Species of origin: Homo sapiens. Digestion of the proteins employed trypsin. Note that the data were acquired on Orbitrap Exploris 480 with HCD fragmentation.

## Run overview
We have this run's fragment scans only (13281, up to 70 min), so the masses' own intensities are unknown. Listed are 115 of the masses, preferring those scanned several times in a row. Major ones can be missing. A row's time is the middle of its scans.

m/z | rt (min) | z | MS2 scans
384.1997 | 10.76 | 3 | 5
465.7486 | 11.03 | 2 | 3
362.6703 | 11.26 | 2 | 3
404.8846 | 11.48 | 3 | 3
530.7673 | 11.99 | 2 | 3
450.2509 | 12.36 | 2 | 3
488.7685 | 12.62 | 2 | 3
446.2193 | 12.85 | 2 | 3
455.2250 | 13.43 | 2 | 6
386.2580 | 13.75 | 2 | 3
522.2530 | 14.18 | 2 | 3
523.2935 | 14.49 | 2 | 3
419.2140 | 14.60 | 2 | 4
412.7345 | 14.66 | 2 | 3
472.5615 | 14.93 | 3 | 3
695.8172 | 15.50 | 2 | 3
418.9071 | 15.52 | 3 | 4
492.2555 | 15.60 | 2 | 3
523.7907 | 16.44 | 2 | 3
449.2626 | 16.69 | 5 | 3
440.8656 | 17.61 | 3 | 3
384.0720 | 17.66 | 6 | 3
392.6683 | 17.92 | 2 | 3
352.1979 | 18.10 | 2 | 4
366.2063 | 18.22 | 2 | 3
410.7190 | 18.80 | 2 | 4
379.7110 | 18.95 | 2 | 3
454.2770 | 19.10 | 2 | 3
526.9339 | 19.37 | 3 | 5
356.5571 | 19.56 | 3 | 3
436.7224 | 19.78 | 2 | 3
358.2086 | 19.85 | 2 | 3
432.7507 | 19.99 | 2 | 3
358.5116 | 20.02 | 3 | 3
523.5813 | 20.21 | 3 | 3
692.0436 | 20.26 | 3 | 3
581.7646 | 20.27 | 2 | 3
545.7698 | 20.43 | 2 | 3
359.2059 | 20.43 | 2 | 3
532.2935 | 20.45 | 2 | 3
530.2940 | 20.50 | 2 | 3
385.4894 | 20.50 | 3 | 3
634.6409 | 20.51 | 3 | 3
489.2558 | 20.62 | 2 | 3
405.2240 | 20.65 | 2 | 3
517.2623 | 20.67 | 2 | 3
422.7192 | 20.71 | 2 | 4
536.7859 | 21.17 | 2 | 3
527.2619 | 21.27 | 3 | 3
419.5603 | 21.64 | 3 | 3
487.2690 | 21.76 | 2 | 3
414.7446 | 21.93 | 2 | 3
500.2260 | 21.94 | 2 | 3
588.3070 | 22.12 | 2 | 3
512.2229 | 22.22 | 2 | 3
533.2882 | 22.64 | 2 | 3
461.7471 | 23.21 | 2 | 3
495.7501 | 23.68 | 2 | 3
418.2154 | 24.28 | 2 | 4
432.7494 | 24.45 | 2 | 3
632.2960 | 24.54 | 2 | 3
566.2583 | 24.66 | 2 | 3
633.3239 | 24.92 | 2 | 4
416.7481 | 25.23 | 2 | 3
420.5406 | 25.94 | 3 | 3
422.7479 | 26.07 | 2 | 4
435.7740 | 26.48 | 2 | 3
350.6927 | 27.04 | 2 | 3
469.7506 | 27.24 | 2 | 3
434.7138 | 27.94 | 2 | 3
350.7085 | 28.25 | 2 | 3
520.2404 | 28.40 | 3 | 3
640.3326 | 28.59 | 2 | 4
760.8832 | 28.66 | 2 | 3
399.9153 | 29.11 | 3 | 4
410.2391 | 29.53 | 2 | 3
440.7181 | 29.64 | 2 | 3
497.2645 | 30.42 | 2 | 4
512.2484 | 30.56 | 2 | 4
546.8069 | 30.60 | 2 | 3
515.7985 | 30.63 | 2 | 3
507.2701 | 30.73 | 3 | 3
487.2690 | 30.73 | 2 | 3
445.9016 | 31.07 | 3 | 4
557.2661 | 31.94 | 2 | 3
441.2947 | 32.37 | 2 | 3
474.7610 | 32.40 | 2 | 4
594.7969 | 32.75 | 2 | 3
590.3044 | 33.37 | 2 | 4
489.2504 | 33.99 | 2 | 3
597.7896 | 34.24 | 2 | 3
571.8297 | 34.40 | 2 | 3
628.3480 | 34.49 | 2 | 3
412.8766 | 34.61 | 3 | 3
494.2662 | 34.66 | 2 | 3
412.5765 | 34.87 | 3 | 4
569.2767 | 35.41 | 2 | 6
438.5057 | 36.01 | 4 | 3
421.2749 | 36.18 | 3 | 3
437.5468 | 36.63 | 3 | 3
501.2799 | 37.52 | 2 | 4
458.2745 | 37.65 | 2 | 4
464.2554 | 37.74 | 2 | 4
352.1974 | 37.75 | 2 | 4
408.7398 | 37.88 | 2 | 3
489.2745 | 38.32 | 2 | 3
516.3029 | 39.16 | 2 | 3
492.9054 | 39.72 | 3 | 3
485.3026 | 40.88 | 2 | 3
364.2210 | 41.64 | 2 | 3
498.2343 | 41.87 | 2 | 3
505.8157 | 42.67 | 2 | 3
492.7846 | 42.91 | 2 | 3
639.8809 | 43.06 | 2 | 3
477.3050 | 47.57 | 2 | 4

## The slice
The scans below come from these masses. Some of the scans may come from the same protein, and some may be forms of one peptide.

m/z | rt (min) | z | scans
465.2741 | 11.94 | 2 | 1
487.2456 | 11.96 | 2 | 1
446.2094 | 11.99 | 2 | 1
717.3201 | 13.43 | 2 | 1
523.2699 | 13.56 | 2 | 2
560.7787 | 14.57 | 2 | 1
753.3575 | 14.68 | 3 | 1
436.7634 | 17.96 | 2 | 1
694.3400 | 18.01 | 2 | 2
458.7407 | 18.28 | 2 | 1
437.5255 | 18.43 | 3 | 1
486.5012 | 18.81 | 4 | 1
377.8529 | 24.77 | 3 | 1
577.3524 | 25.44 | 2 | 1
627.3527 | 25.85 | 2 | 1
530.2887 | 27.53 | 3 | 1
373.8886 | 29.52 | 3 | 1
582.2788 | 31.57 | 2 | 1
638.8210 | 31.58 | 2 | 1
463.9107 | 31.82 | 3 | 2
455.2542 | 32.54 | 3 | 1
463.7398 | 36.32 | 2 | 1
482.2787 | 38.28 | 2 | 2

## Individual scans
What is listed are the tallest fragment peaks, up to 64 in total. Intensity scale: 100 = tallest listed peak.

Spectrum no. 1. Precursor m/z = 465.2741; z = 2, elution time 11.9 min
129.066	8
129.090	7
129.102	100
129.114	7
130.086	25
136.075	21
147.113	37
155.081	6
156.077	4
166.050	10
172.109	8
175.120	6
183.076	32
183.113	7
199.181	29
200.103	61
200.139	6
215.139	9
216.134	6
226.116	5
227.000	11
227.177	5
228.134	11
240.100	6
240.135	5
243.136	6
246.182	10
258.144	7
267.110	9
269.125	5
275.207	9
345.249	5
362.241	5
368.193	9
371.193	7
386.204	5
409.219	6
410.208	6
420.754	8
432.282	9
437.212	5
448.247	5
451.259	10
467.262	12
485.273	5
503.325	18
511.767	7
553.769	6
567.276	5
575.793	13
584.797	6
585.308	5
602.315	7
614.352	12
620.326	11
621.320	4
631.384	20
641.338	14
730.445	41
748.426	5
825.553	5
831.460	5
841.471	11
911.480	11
Peptide: AQVQASVVK [0.99]
Protein: Treacle protein (TCOF1, Q13428)
What each peak is:
- y_1-H2O, 129.102
- y_1-NH3, 130.086
- y_1, 147.113
- a_2, 172.109
- b_2-NH3, 183.076
- b_2, 200.103
- QV-CO internal, 200.139
- QV internal, 228.134
- ASV-H2O internal, 240.135
- y_2, 246.182
- ASV internal, 258.144
- y_3, 345.249
- VQAS internal, 386.204
- b_4-H2O, 409.219
- b_4-NH3, 410.208
- y_8-H2O++, 420.754
- y_4, 432.282
- y_5, 503.325
- b_6, 585.308
- y_6-NH3, 614.352
- y_6, 631.384
- y_7, 730.445
- y_8-NH3, 841.471

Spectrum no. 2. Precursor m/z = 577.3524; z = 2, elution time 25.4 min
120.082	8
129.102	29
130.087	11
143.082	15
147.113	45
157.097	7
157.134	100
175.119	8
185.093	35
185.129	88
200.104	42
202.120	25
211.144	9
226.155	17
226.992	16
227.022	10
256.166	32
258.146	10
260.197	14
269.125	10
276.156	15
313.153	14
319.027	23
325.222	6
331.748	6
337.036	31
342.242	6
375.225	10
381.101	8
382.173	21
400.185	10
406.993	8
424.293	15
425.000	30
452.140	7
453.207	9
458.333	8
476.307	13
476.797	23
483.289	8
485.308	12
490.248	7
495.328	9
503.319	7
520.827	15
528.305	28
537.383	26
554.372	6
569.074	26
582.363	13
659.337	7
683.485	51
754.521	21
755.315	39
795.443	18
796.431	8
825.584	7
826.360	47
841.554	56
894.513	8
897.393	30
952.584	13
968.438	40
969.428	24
Peptide: (+42.01)-AAQSAPKVVLK [0.99]
Protein: Chromatin target of PRMT1 protein (CHTOP, Q9Y3Y2)
What each peak is:
- y_1-H2O, 129.102
- y_1-NH3, 130.087
- y_1, 147.113
- a_2, 157.097
- b_2, 185.093
- y_2, 260.197
- b_3, 313.153
- y_6++, 342.242
- b_4-H2O, 382.173
- b_4, 400.185
- PKVV internal, 424.293
- b_5-H2O, 453.207
- y_4, 458.333
- y_9-H2O++, 476.307
- y_9-NH3++, 476.797
- y_9++, 485.308
- y_10++, 520.827
- y_6, 683.485
- y_7, 754.521
- b_8, 795.443
- y_8, 841.554
- b_9, 894.513
- y_9-NH3, 952.584

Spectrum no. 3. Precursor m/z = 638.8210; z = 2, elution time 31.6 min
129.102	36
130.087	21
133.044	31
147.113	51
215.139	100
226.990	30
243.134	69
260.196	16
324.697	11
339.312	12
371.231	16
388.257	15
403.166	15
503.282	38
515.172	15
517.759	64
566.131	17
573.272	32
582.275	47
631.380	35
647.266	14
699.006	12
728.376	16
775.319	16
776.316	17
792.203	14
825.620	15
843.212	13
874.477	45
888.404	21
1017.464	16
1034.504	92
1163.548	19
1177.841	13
Peptide: IEC(+57.02)GWKDQLK [0.99]
Protein: Transcription and mRNA export factor ENY2 (ENY2, Q9NPA8)
What each peak is:
- y_1-H2O, 129.102
- y_1-NH3, 130.087
- imm. C(cam), 133.044
- y_1, 147.113
- a_2, 215.139
- b_2, 243.134
- y_2, 260.196
- y_3-NH3, 371.231
- y_3, 388.257
- b_3, 403.166
- y_4, 503.282
- y_8++, 517.759
- y_9-H2O++, 573.272
- y_9++, 582.275
- y_5, 631.380
- y_7, 874.477
- b_8, 1017.464
- y_8, 1034.504
- y_9, 1163.548

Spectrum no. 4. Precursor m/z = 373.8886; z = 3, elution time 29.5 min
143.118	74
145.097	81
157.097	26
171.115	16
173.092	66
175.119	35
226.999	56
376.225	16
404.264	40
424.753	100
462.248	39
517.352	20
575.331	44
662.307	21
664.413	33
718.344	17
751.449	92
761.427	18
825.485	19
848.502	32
Peptide: TAVPSFLTKR [0.99]
Protein: UAP56-interacting factor (FYTTD1, Q96QD9)
What each peak is:
- a_2, 145.097
- b_2, 173.092
- y_1, 175.119
- y_6++, 376.225
- y_3, 404.264
- y_7++, 424.753
- y_4, 517.352
- y_5, 664.413
- y_6, 751.449
- y_7, 848.502

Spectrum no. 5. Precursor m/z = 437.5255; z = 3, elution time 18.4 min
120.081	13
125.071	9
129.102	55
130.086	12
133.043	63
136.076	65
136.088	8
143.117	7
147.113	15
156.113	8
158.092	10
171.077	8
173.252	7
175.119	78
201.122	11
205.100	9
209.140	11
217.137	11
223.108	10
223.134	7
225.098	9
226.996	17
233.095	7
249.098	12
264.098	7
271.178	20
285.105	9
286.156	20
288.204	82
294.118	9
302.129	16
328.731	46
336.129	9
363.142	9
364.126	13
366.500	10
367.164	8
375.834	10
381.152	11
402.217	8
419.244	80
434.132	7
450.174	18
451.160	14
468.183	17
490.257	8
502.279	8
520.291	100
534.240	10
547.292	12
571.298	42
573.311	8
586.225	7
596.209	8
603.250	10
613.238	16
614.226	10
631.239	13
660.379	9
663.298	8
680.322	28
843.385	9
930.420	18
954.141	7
Peptide: NEHSYC(+57.02)TMIR [0.99]
Protein: Small ribosomal subunit protein mS39 (PTCD3, Q96EY7)
What each peak is:
- imm. C(cam), 133.043
- imm. Y, 136.076
- y_1-NH3, 158.092
- y_1, 175.119
- TM-CO internal, 205.100
- HS internal, 225.098
- TM internal, 233.095
- y_2-NH3, 271.178
- y_2, 288.204
- b_3-H2O, 363.142
- b_3-NH3, 364.126
- b_3, 381.152
- y_3-NH3, 402.217
- y_3, 419.244
- b_4-H2O, 450.174
- b_4-NH3, 451.160
- b_4, 468.183
- y_4-H2O, 502.279
- y_4, 520.291
- y_8++, 534.240
- b_5-H2O, 613.238
- b_5-NH3, 614.226
- y_5-NH3, 663.298
- y_5, 680.322
- y_6, 843.385
- y_7, 930.420

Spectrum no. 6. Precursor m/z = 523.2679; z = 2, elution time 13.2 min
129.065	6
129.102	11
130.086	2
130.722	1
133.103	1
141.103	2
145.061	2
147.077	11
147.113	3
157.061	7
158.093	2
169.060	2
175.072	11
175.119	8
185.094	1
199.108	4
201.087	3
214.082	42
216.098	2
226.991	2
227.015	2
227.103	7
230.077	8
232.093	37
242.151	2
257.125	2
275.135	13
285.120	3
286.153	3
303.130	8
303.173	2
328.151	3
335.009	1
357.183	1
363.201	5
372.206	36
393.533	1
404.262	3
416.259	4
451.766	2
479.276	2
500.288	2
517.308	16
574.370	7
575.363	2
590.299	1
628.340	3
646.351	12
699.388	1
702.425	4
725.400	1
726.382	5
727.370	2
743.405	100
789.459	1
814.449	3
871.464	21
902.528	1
Peptide: SSGAPETLQR [0.99]
Protein: Threonine--tRNA ligase, mitochondrial (TARS2, Q9BW92)
What each peak is:
- GA internal, 129.065
- SG internal, 145.061
- a_2, 147.077
- b_2-H2O, 157.061
- y_1-NH3, 158.093
- b_2, 175.072
- y_1, 175.119
- PE-CO internal, 199.108
- b_3-H2O, 214.082
- SGA internal, 216.098
- PE internal, 227.103
- b_3, 232.093
- LQ internal, 242.151
- a_4, 275.135
- b_4-H2O, 285.120
- y_2-NH3, 286.153
- b_4, 303.130
- PET internal, 328.151
- y_6-H2O++, 363.201
- y_6++, 372.206
- y_3, 416.259
- y_4-NH3, 500.288
- y_4, 517.308
- y_5-H2O, 628.340
- y_5, 646.351
- y_6-H2O, 725.400
- y_6-NH3, 726.382
- y_6, 743.405
- y_7, 814.449
- y_8, 871.464

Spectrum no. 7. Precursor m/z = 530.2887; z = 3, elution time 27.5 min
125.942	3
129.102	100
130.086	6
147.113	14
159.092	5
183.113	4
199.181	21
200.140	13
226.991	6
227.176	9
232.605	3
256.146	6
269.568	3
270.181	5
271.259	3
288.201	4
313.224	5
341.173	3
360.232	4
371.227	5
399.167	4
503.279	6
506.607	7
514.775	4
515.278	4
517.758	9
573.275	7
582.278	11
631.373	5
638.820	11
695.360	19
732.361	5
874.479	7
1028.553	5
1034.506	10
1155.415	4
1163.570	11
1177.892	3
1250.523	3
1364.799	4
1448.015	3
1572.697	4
Compared with scan 3, the neutral mass is about 312.22 Da heavier. Recurring here: that scan's y_1, y_4, y_5, y_7, y_8, y_8++ and y_9++.
Peptide: AKLIEC(+57.02)GWKDQLK [0.99]
Protein: Transcription and mRNA export factor ENY2 (ENY2, Q9NPA8)
What each peak is:
- y_1-H2O, 129.102
- y_1-NH3, 130.086
- y_1, 147.113
- imm. W, 159.092
- b_2-NH3, 183.113
- LI-CO internal, 199.181
- b_2, 200.140
- LI internal, 227.176
- b_3, 313.224
- y_3-NH3, 371.227
- y_4, 503.279
- y_12+++, 506.607
- y_8++, 517.758
- y_9-H2O++, 573.275
- y_9++, 582.278
- y_5, 631.373
- y_10++, 638.820
- y_11++, 695.360
- y_7, 874.479
- y_8, 1034.506

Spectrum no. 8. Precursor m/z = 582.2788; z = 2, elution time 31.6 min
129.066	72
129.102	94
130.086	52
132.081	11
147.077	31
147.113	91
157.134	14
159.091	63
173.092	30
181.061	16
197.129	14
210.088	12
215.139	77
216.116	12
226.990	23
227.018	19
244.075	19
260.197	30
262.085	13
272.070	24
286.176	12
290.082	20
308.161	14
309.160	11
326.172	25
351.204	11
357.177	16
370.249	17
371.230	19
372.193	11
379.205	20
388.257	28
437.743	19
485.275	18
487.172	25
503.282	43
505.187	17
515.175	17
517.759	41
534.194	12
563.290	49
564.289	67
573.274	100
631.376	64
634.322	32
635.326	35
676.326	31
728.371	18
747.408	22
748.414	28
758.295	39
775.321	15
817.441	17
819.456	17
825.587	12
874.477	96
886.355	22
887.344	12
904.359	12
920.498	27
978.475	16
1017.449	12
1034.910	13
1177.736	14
Compared with scan 3, this peptide measures about 113.08 Da lighter. Shared peaks include that scan's y_1, y_2, y_3, y_4, y_5, y_7 and y_8++. Moved by the same mass: that scan's b_3 to 290.082 (b_2 here).
Peptide: EC(+57.02)GWKDQLK [0.99]
Protein: Transcription and mRNA export factor ENY2 (ENY2, Q9NPA8)
What each peak is:
- y_1-H2O, 129.102
- y_1-NH3, 130.086
- y_1, 147.113
- imm. W, 159.091
- y_2, 260.197
- a_2, 262.085
- b_2-H2O, 272.070
- b_2, 290.082
- DQL internal, 357.177
- y_3-NH3, 371.230
- y_3, 388.257
- y_7++, 437.743
- y_4-H2O, 485.275
- y_4, 503.282
- b_4-H2O, 515.175
- y_8++, 517.759
- precursor-H2O++, 573.274
- y_5, 631.376
- b_6-H2O, 758.295
- y_7, 874.477
- b_7-H2O, 886.355
- b_7-NH3, 887.344
- b_7, 904.359
- b_8, 1017.449

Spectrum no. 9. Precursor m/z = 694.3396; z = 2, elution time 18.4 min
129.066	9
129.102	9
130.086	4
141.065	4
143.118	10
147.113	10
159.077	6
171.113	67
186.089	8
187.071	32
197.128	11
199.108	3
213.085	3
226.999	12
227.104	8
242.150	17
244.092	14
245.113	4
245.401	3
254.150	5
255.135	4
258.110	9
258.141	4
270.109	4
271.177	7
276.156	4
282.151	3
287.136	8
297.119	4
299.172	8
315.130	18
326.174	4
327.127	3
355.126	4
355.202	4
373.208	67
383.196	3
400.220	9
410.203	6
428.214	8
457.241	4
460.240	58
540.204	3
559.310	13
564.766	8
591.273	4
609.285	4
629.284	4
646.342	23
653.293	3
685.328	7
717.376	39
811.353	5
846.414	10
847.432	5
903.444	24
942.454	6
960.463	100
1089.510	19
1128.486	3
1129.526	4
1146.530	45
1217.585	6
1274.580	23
Peptide: LGAGEGGEASVSPEK [0.99]
Protein: Treacle protein (TCOF1, Q13428)
What each peak is:
- GA internal, 129.066
- y_1-H2O, 129.102
- y_1-NH3, 130.086
- AS-H2O internal, 141.065
- a_2, 143.118
- y_1, 147.113
- AS internal, 159.077
- b_2, 171.113
- GAG internal, 186.089
- GE internal, 187.071
- PE-CO internal, 199.108
- PE internal, 227.104
- b_3, 242.150
- GEG internal, 244.092
- AGE internal, 258.110
- a_4, 271.177
- y_2, 276.156
- b_4, 299.172
- GAGE internal, 315.130
- y_3-H2O, 355.202
- y_3, 373.208
- a_5, 400.220
- b_5-H2O, 410.203
- b_5, 428.214
- y_4, 460.240
- y_5, 559.310
- y_12-H2O++, 564.766
- y_13++, 609.285
- y_14-NH3++, 629.284
- y_6, 646.342
- b_8-H2O, 653.293
- precursor-H2O++, 685.328
- y_7, 717.376
- b_10-H2O, 811.353
- y_8, 846.414
- y_9, 903.444
- y_10-H2O, 942.454
- y_10, 960.463
- y_11, 1089.510
- y_12, 1146.530
- y_14, 1274.580

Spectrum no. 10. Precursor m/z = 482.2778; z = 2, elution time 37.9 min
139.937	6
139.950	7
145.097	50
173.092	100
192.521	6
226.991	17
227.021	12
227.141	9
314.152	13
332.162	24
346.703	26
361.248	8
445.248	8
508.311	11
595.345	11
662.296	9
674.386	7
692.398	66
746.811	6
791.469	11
Relative to scan 4, this peptide measures about 156.10 Da lighter. Shared peaks include that scan's b_2. Moved by the same mass, divided by the ion's charge: scan 4's y_4 to 361.248 (y_3 here), y_5 to 508.311 (y_4 here), y_6 to 595.345 (y_5 here), y_7 to 692.398 (y_6 here), y_7++ to 346.703 (y_6++ here).
Peptide: TAVPSFLTK [0.99]
Protein: UAP56-interacting factor (FYTTD1, Q96QD9)
What each peak is:
- a_2, 145.097
- b_2, 173.092
- PSF-H2O internal, 314.152
- PSF internal, 332.162
- y_6++, 346.703
- y_3, 361.248
- PSFL internal, 445.248
- y_4, 508.311
- y_5, 595.345
- y_6-H2O, 674.386
- y_6, 692.398
- y_7, 791.469

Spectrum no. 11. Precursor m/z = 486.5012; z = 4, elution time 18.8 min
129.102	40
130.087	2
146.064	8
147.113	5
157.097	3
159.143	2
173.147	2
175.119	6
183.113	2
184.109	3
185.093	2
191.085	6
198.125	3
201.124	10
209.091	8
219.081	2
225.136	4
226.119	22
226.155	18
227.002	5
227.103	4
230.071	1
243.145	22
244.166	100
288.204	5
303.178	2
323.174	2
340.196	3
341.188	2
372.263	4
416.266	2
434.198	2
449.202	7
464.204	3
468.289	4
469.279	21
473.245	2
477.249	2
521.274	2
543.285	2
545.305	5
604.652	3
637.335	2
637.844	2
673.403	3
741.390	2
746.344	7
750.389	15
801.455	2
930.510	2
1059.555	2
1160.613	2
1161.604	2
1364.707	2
Peptide: MSPKPELTEEQKQEIR [0.99]
Protein: Centrin-2 (CETN2, P41208)
What each peak is:
- y_1, 175.119
- a_2, 191.085
- b_2, 219.081
- y_5+++, 225.136
- y_2, 288.204
- y_8-H2O++, 521.274
- y_13+++, 543.285
- y_4, 545.305
- y_15+++, 604.652
- y_10++, 637.335
- y_5, 673.403
- y_12-H2O++, 741.390
- y_12++, 750.389
- y_6, 801.455
- y_7, 930.510
- y_8, 1059.555
- y_9, 1160.613

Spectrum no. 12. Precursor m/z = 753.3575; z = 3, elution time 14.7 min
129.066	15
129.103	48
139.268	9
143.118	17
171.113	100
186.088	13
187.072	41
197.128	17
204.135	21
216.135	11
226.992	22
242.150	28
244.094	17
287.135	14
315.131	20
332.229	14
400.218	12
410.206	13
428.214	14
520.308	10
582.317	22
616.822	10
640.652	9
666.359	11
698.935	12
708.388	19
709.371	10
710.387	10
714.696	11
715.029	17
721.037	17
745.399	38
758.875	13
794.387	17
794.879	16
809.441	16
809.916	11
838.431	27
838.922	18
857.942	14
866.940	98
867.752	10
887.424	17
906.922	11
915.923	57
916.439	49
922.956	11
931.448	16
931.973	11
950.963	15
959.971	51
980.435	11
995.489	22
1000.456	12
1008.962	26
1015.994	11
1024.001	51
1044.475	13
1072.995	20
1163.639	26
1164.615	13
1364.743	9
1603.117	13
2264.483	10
Against scan 9, this peptide measures about 870.39 Da heavier. The peaks in common include scan 9's b_2, b_3 and b_5. Shifted by that mass, divided by the ion's charge: scan 9's y_13++ to 1044.475 (y_21++ here).
Peptide: LGAGEGGEASVS(+79.97)PEKTSTTSKGK [0.98]
Protein: Treacle protein (TCOF1, Q13428)
What each peak is:
- GA internal, 129.066
- y_1-H2O, 129.103
- a_2, 143.118
- b_2, 171.113
- GAG internal, 186.088
- GE internal, 187.072
- y_2, 204.135
- SK internal, 216.135
- b_3, 242.150
- GEG internal, 244.094
- GAGE internal, 315.131
- y_3, 332.229
- a_5, 400.218
- b_5-H2O, 410.206
- b_5, 428.214
- y_5, 520.308
- y_11++, 582.317
- y_12-H3PO4++, 616.822
- y_13-H3PO4++, 666.359
- y_7, 708.388
- y_15-H3PO4++, 745.399
- y_14++, 758.875
- y_15++, 794.387
- y_8, 809.441
- y_16-H3PO4++, 809.916
- y_17-H3PO4++, 838.431
- y_18-H3PO4++, 866.940
- y_17++, 887.424
- y_18-H2O++, 906.922
- y_18++, 915.923
- y_19-H3PO4++, 931.448
- y_20-H3PO4++, 959.971
- y_19++, 980.435
- y_21-H3PO4++, 995.489
- y_20-NH3++, 1000.456
- y_20++, 1008.962
- y_22-H3PO4++, 1024.001
- y_21++, 1044.475
- y_22++, 1072.995
- y_11, 1163.639

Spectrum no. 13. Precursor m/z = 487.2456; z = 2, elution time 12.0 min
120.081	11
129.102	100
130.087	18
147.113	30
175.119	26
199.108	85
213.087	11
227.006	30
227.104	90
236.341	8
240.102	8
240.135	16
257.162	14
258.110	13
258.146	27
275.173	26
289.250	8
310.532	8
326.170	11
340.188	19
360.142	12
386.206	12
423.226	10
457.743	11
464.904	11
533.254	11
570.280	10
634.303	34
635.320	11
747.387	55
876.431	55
Peptide: PELTEEQK [0.99]
Protein: Centrin-2 (CETN2, P41208)
What each peak is:
- y_1-H2O, 129.102
- y_1-NH3, 130.087
- y_1, 147.113
- a_2, 199.108
- b_2, 227.104
- y_2-H2O, 257.162
- EQ internal, 258.110
- y_2-NH3, 258.146
- y_2, 275.173
- b_3, 340.188
- TEE internal, 360.142
- y_3-H2O, 386.206
- b_4-H2O, 423.226
- y_4, 533.254
- b_5, 570.280
- y_5, 634.303
- y_6, 747.387
- y_7, 876.431

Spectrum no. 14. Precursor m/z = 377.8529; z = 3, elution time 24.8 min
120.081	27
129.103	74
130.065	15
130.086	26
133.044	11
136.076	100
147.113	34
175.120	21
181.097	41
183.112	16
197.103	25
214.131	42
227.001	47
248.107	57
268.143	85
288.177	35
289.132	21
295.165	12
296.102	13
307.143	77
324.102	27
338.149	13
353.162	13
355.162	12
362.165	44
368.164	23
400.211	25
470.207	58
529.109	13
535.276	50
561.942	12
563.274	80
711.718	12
Peptide: GRWYVYC(+57.02)K [0.99]
Protein: Large ribosomal subunit protein bL36m (MRPL36, Q9P0J6)
What each peak is:
- y_1-H2O, 129.103
- y_1-NH3, 130.086
- imm. C(cam), 133.044
- imm. Y, 136.076
- y_1, 147.113
- b_2-NH3, 197.103
- b_2, 214.131
- y_2-H2O, 289.132
- y_2, 307.143
- YC(+57.02) internal, 324.102
- b_3, 400.211
- y_3, 470.207
- a_4, 535.276
- b_4, 563.274

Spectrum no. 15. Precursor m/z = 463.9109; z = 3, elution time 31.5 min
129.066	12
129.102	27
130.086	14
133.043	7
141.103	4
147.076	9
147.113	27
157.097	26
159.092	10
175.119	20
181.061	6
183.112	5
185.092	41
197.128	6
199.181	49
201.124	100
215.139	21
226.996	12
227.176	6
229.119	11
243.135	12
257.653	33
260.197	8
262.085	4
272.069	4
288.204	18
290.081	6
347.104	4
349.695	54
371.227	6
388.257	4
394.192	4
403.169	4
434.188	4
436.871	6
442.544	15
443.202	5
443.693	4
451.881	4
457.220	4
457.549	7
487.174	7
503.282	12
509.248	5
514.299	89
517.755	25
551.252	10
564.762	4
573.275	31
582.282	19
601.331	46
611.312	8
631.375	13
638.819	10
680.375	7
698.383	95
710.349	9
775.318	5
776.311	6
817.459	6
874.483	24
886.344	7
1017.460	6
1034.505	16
Compared with scan 3, the neutral mass is about 113.08 Da heavier. Shared peaks include that scan's y_2, y_3, y_4, y_5, y_7, y_8, y_8++ and y_9++.
Peptide: LIEC(+57.02)GWKDQLK [0.99]
Protein: Transcription and mRNA export factor ENY2 (ENY2, Q9NPA8)
What each peak is:
- y_1-H2O, 129.102
- y_1-NH3, 130.086
- imm. C(cam), 133.043
- y_1, 147.113
- imm. W, 159.092
- a_2, 199.181
- b_2, 227.176
- y_2, 260.197
- EC(+57.02)G internal, 347.104
- y_3-NH3, 371.227
- y_3, 388.257
- y_4, 503.282
- y_8-NH3++, 509.248
- y_8++, 517.755
- b_5, 573.275
- y_9++, 582.282
- y_5, 631.375
- y_10++, 638.819
- y_6, 817.459
- y_7, 874.483
- y_8, 1034.505

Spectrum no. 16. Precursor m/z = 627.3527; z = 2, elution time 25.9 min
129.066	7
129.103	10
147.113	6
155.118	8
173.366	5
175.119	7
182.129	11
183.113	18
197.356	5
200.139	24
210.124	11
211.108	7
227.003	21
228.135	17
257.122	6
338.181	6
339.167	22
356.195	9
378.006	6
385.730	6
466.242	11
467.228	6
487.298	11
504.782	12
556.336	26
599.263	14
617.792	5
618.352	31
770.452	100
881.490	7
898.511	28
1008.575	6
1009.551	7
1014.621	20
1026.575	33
Peptide: QVQQPSVAQLR [0.99]
Protein: Pre-mRNA-splicing regulator WTAP (WTAP, Q15007)
What each peak is:
- y_1, 175.119
- a_2, 200.139
- b_2-H2O, 210.124
- b_2-NH3, 211.108
- b_2, 228.135
- b_3-H2O, 338.181
- b_3-NH3, 339.167
- b_3, 356.195
- y_7++, 385.730
- b_4-H2O, 466.242
- b_4-NH3, 467.228
- y_4, 487.298
- y_9-H2O++, 504.782
- precursor-H2O++, 618.352
- y_7, 770.452
- y_8-NH3, 881.490
- y_8, 898.511
- y_9-NH3, 1009.551
- y_9, 1026.575

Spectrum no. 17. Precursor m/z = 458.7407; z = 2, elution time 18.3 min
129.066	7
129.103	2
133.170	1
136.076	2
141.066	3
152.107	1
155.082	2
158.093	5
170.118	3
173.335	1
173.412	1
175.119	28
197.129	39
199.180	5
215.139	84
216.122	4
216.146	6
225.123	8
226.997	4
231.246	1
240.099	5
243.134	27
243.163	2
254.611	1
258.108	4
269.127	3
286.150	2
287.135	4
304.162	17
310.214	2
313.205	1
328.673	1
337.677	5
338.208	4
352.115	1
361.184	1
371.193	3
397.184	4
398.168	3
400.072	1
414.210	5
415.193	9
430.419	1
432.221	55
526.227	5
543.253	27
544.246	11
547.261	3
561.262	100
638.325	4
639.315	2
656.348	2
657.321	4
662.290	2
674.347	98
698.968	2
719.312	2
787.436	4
Peptide: ELLEQER [0.99]
Protein: Treacle protein (TCOF1, Q13428) (or a close relative)
What each peak is:
- y_1-NH3, 158.093
- y_1, 175.119
- a_2, 215.139
- b_2-H2O, 225.123
- EQ-H2O internal, 240.099
- b_2, 243.134
- EQ internal, 258.108
- y_2-H2O, 286.150
- y_2-NH3, 287.135
- y_2, 304.162
- y_5-H2O++, 328.673
- y_5++, 337.677
- b_3-H2O, 338.208
- LEQ internal, 371.193
- y_3-H2O, 414.210
- y_3-NH3, 415.193
- y_3, 432.221
- y_4-H2O, 543.253
- y_4, 561.262
- y_5-NH3, 657.321
- y_5, 674.347
- y_6, 787.436

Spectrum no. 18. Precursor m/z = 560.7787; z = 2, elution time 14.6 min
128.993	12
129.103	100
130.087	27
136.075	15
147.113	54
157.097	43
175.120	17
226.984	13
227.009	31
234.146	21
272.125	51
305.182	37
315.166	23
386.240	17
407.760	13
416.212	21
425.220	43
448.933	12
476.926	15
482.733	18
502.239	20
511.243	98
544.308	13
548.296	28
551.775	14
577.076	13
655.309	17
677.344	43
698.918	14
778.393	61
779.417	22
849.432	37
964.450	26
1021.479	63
Peptide: VGDATEKDASK [0.99]
Protein: Splicing factor 45 (RBM17, Q96I25)
What each peak is:
- a_2, 129.103
- y_1-NH3, 130.087
- y_1, 147.113
- b_2, 157.097
- y_2, 234.146
- b_3, 272.125
- y_3, 305.182
- KDA internal, 315.166
- y_8-H2O++, 416.212
- y_8++, 425.220
- y_9++, 482.733
- y_10-H2O++, 502.239
- y_10++, 511.243
- precursor-H2O++, 551.775
- y_6, 677.344
- y_7, 778.393
- y_8, 849.432
- y_9, 964.450
- y_10, 1021.479

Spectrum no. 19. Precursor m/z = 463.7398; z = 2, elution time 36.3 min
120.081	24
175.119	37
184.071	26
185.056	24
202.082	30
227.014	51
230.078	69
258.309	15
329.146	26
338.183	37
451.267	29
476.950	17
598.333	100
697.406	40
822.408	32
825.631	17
Peptide: NDVFLYR [0.99]
Protein: Zinc finger protein 770 (ZNF770, Q6IQ21)
What each peak is:
- imm. F, 120.081
- y_1, 175.119
- a_2, 202.082
- b_2, 230.078
- b_3, 329.146
- y_2, 338.183
- y_3, 451.267
- y_4, 598.333
- y_5, 697.406

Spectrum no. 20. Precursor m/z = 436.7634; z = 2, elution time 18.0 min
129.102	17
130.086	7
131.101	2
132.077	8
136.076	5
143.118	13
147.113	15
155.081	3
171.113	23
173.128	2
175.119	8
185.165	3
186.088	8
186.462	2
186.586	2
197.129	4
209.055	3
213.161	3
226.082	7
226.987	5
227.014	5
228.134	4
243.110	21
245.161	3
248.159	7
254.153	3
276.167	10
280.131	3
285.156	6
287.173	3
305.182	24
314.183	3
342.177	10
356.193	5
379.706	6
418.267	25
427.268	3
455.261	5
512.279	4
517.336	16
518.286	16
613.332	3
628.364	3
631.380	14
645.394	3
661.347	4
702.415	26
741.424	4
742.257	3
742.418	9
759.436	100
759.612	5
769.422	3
Peptide: LGGQVLGTK [0.99]
Protein: INO80 complex subunit B (INO80B, Q9C086)
What each peak is:
- y_1-H2O, 129.102
- y_1-NH3, 130.086
- a_2, 143.118
- y_1, 147.113
- b_2, 171.113
- VL-CO internal, 185.165
- GQ internal, 186.088
- VL internal, 213.161
- b_3, 228.134
- GGQ internal, 243.110
- y_2, 248.159
- GQV internal, 285.156
- y_3-H2O, 287.173
- y_3, 305.182
- GGQV internal, 342.177
- b_4, 356.193
- y_4, 418.267
- a_5, 427.268
- b_5, 455.261
- y_5, 517.336
- y_6-NH3, 628.364
- y_6, 645.394
- y_7, 702.415
- y_8-H2O, 741.424
- y_8, 759.436

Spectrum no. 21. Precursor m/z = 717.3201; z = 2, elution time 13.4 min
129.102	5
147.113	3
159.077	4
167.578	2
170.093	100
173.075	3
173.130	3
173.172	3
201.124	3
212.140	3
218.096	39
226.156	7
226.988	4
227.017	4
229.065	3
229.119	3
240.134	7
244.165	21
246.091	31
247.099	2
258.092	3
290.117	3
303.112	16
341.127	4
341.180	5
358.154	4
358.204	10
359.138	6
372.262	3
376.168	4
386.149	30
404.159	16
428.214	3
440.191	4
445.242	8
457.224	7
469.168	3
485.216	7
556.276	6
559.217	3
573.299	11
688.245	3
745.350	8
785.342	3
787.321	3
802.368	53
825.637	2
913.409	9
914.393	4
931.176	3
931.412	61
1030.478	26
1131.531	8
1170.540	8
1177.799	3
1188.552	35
Peptide: (+57.02)-GMGTVEGGDQSNPK [0.65]; else GM(+57.02)GTVEGGDQSNPK [0.05]
Protein: Treacle protein (TCOF1, Q13428), if the peptide is right
What each peak is, taking the likeliest candidate:
- y_1-H2O, 129.102
- y_1, 147.113
- GT internal, 159.077
- TV-CO internal, 173.130
- TV internal, 201.124
- a_2, 218.096
- y_2-H2O, 226.156
- VE internal, 229.119
- y_2, 244.165
- b_2, 246.091
- MGT internal, 290.117
- b_3, 303.112
- y_3-NH3, 341.180
- y_3, 358.204
- b_4-H2O, 386.149
- b_4, 404.159
- y_4-NH3, 428.214
- y_4, 445.242
- b_5-H2O, 485.216
- y_5-NH3, 556.276
- y_5, 573.299
- y_7, 745.350
- y_8-NH3, 785.342
- y_8, 802.368
- y_9-H2O, 913.409
- y_9-NH3, 914.393
- y_9, 931.412
- y_10, 1030.478
- y_11, 1131.531
- y_12-H2O, 1170.540
- y_12, 1188.552

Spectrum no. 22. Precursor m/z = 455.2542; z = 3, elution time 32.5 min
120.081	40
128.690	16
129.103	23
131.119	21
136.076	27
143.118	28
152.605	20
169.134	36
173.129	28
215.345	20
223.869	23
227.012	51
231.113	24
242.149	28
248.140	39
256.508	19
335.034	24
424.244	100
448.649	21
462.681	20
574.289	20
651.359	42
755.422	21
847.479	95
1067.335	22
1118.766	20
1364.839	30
Peptide: no peptide assigned

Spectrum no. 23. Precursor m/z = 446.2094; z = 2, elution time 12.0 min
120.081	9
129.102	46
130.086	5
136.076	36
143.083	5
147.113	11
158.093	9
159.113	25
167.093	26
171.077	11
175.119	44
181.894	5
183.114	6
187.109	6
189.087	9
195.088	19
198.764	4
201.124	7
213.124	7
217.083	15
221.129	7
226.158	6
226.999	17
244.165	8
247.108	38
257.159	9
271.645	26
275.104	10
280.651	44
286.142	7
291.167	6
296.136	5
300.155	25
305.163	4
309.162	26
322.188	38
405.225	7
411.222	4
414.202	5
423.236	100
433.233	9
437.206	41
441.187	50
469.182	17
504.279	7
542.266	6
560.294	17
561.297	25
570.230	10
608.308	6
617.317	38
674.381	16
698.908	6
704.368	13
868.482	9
Peptide: (-18.01)-EYGHTFR [0.75]
Protein: Small ribosomal subunit protein mS39 (PTCD3, Q96EY7), if the peptide is right
What each peak is:
- imm. F, 120.081
- imm. Y, 136.076
- y_1-NH3, 158.093
- GH-CO internal, 167.093
- y_1, 175.119
- GH internal, 195.088
- a_2, 247.108
- y_4-H2O++, 271.645
- b_2, 275.104
- y_4++, 280.651
- GHT internal, 296.136
- y_5-H2O++, 300.155
- y_2-NH3, 305.163
- y_5++, 309.162
- y_2, 322.188
- y_3-H2O, 405.225
- y_3, 423.236
- precursor-H2O++, 437.206
- a_4, 441.187
- b_4, 469.182
- y_4, 560.294
- b_5, 570.230
- y_5, 617.317

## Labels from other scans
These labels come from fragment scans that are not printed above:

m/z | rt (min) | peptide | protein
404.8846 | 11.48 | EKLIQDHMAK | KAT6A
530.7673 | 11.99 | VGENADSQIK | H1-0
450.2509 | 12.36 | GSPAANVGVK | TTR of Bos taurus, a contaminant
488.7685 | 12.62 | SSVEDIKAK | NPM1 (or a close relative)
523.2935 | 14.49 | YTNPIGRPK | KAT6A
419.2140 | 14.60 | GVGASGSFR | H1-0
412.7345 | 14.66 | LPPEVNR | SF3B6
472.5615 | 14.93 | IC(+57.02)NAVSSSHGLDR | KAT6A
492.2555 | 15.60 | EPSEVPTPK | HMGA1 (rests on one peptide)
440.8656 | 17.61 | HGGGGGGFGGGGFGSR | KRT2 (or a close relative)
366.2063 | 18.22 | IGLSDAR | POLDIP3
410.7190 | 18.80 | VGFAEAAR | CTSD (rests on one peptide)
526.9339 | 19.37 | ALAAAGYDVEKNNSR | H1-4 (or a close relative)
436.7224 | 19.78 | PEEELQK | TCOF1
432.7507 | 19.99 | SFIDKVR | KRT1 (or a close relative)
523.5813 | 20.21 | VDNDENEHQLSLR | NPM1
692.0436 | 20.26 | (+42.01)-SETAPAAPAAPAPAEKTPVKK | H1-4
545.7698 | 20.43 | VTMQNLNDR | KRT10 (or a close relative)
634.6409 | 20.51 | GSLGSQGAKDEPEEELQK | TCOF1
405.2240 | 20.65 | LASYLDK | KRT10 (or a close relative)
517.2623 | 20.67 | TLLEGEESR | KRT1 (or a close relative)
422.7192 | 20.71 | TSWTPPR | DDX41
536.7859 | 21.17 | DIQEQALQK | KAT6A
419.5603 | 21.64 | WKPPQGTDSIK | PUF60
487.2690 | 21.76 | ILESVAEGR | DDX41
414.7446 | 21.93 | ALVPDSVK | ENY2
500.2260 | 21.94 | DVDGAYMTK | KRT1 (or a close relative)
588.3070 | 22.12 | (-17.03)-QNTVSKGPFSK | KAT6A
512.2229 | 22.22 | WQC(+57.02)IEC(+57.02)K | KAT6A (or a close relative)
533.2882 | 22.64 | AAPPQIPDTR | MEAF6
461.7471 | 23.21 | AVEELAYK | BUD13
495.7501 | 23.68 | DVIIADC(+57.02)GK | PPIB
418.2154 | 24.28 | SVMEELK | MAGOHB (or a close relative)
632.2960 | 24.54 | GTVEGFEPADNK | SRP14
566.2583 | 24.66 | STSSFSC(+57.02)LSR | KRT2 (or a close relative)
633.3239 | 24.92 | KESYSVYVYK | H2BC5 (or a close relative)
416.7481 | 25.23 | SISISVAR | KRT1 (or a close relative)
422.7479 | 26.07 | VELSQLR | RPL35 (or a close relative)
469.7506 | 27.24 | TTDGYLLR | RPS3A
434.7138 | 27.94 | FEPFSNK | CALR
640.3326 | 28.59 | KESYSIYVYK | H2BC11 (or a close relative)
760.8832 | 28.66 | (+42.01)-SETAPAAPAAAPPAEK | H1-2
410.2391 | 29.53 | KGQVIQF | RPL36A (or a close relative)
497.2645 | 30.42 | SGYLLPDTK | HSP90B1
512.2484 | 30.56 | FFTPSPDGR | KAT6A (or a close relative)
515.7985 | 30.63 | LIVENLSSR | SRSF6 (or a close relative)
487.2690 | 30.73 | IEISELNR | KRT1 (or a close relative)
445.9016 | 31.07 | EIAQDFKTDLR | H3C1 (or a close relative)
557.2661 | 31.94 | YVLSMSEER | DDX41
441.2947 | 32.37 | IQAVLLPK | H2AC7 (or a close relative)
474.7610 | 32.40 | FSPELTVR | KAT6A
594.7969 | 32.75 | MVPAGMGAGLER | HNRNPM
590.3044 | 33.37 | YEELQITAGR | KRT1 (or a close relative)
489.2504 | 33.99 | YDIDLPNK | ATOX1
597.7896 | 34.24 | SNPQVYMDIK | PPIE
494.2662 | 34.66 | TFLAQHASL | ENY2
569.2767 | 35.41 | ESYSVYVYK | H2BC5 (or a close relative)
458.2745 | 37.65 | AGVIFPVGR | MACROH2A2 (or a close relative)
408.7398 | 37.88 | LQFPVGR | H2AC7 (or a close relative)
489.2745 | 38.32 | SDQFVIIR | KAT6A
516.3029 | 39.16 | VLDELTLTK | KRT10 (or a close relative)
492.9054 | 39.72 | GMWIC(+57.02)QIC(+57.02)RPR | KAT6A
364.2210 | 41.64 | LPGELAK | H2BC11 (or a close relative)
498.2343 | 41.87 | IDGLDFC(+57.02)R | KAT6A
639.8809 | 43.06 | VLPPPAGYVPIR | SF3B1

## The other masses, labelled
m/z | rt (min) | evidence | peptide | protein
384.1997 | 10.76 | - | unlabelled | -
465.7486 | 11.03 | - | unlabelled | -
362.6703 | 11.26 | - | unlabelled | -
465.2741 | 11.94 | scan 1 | AQVQASVVK | TCOF1
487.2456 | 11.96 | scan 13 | PELTEEQK | CETN2
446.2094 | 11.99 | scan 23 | (-18.01)-EYGHTFR (uncertain) | PTCD3, if the peptide is right
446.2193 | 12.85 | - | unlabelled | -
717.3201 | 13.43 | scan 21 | (+57.02)-GMGTVEGGDQSNPK (uncertain) | TCOF1, if the peptide is right
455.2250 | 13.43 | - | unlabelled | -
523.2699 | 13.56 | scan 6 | SSGAPETLQR | TARS2
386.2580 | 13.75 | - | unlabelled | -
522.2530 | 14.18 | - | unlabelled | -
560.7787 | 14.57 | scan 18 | VGDATEKDASK | RBM17
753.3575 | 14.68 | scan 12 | LGAGEGGEASVS(+79.97)PEKTSTTSKGK | TCOF1
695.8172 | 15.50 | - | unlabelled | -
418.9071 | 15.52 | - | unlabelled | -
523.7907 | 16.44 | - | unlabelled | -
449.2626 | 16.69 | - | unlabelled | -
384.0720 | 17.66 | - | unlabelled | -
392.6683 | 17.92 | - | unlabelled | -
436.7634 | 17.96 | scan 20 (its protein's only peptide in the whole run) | LGGQVLGTK | INO80B (rests on one peptide)
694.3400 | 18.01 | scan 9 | LGAGEGGEASVSPEK | TCOF1
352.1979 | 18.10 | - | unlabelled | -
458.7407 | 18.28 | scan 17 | ELLEQER | TCOF1 (or a close relative)
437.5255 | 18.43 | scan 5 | NEHSYC(+57.02)TMIR | PTCD3
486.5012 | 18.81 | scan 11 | MSPKPELTEEQKQEIR | CETN2
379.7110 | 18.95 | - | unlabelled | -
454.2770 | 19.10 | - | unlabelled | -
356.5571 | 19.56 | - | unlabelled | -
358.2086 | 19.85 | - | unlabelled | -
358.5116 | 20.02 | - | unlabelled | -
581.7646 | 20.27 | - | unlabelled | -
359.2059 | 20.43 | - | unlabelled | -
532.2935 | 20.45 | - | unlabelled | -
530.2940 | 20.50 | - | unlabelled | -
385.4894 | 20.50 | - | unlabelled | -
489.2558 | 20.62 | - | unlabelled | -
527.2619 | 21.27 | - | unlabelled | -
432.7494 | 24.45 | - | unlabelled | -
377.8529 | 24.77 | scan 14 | GRWYVYC(+57.02)K | MRPL36
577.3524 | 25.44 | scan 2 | (+42.01)-AAQSAPKVVLK | CHTOP
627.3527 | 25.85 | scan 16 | QVQQPSVAQLR | WTAP
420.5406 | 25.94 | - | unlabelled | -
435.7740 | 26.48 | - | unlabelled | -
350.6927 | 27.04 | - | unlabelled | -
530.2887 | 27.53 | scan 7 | AKLIEC(+57.02)GWKDQLK | ENY2
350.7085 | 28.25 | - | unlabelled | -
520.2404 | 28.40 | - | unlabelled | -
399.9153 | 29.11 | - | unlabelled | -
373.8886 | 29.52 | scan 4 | TAVPSFLTKR | FYTTD1
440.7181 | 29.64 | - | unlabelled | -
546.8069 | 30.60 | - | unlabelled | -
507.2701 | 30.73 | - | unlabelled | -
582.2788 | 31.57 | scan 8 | EC(+57.02)GWKDQLK | ENY2
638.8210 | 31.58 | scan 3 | IEC(+57.02)GWKDQLK | ENY2
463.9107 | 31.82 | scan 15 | LIEC(+57.02)GWKDQLK | ENY2
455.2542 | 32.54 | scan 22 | unlabelled | -
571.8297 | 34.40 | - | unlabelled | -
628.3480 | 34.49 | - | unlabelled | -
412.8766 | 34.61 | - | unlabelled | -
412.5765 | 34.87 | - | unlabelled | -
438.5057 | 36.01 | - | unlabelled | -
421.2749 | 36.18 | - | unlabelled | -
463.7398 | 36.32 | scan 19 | NDVFLYR | ZNF770
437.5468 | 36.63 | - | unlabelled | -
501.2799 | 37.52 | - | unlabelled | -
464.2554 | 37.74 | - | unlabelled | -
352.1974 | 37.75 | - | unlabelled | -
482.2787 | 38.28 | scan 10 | TAVPSFLTK | FYTTD1
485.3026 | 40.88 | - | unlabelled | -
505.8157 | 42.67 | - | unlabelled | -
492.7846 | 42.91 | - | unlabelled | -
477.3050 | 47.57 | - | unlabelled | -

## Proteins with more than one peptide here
- Scans 1, 9, 12 and 17: 4 peptides of Treacle protein (TCOF1, Q13428). These scans cover residues 1309-1317, 1321-1327 and 1367-1389 of its 1488 residues. 1 of the peptides could also come from a close relative. Scan 21 may belong here too.
- Scans 3, 7, 8 and 15: 4 peptides of Transcription and mRNA export factor ENY2 (ENY2, Q9NPA8). These scans cover residues 35-47 of its 101 residues.
- Scans 4 and 10: 2 peptides of UAP56-interacting factor (FYTTD1, Q96QD9). These scans cover residues 253-262 of its 318 residues.
- Scans 11 and 13: 2 peptides of Centrin-2 (CETN2, P41208). These scans cover residues 19-34 of its 172 residues.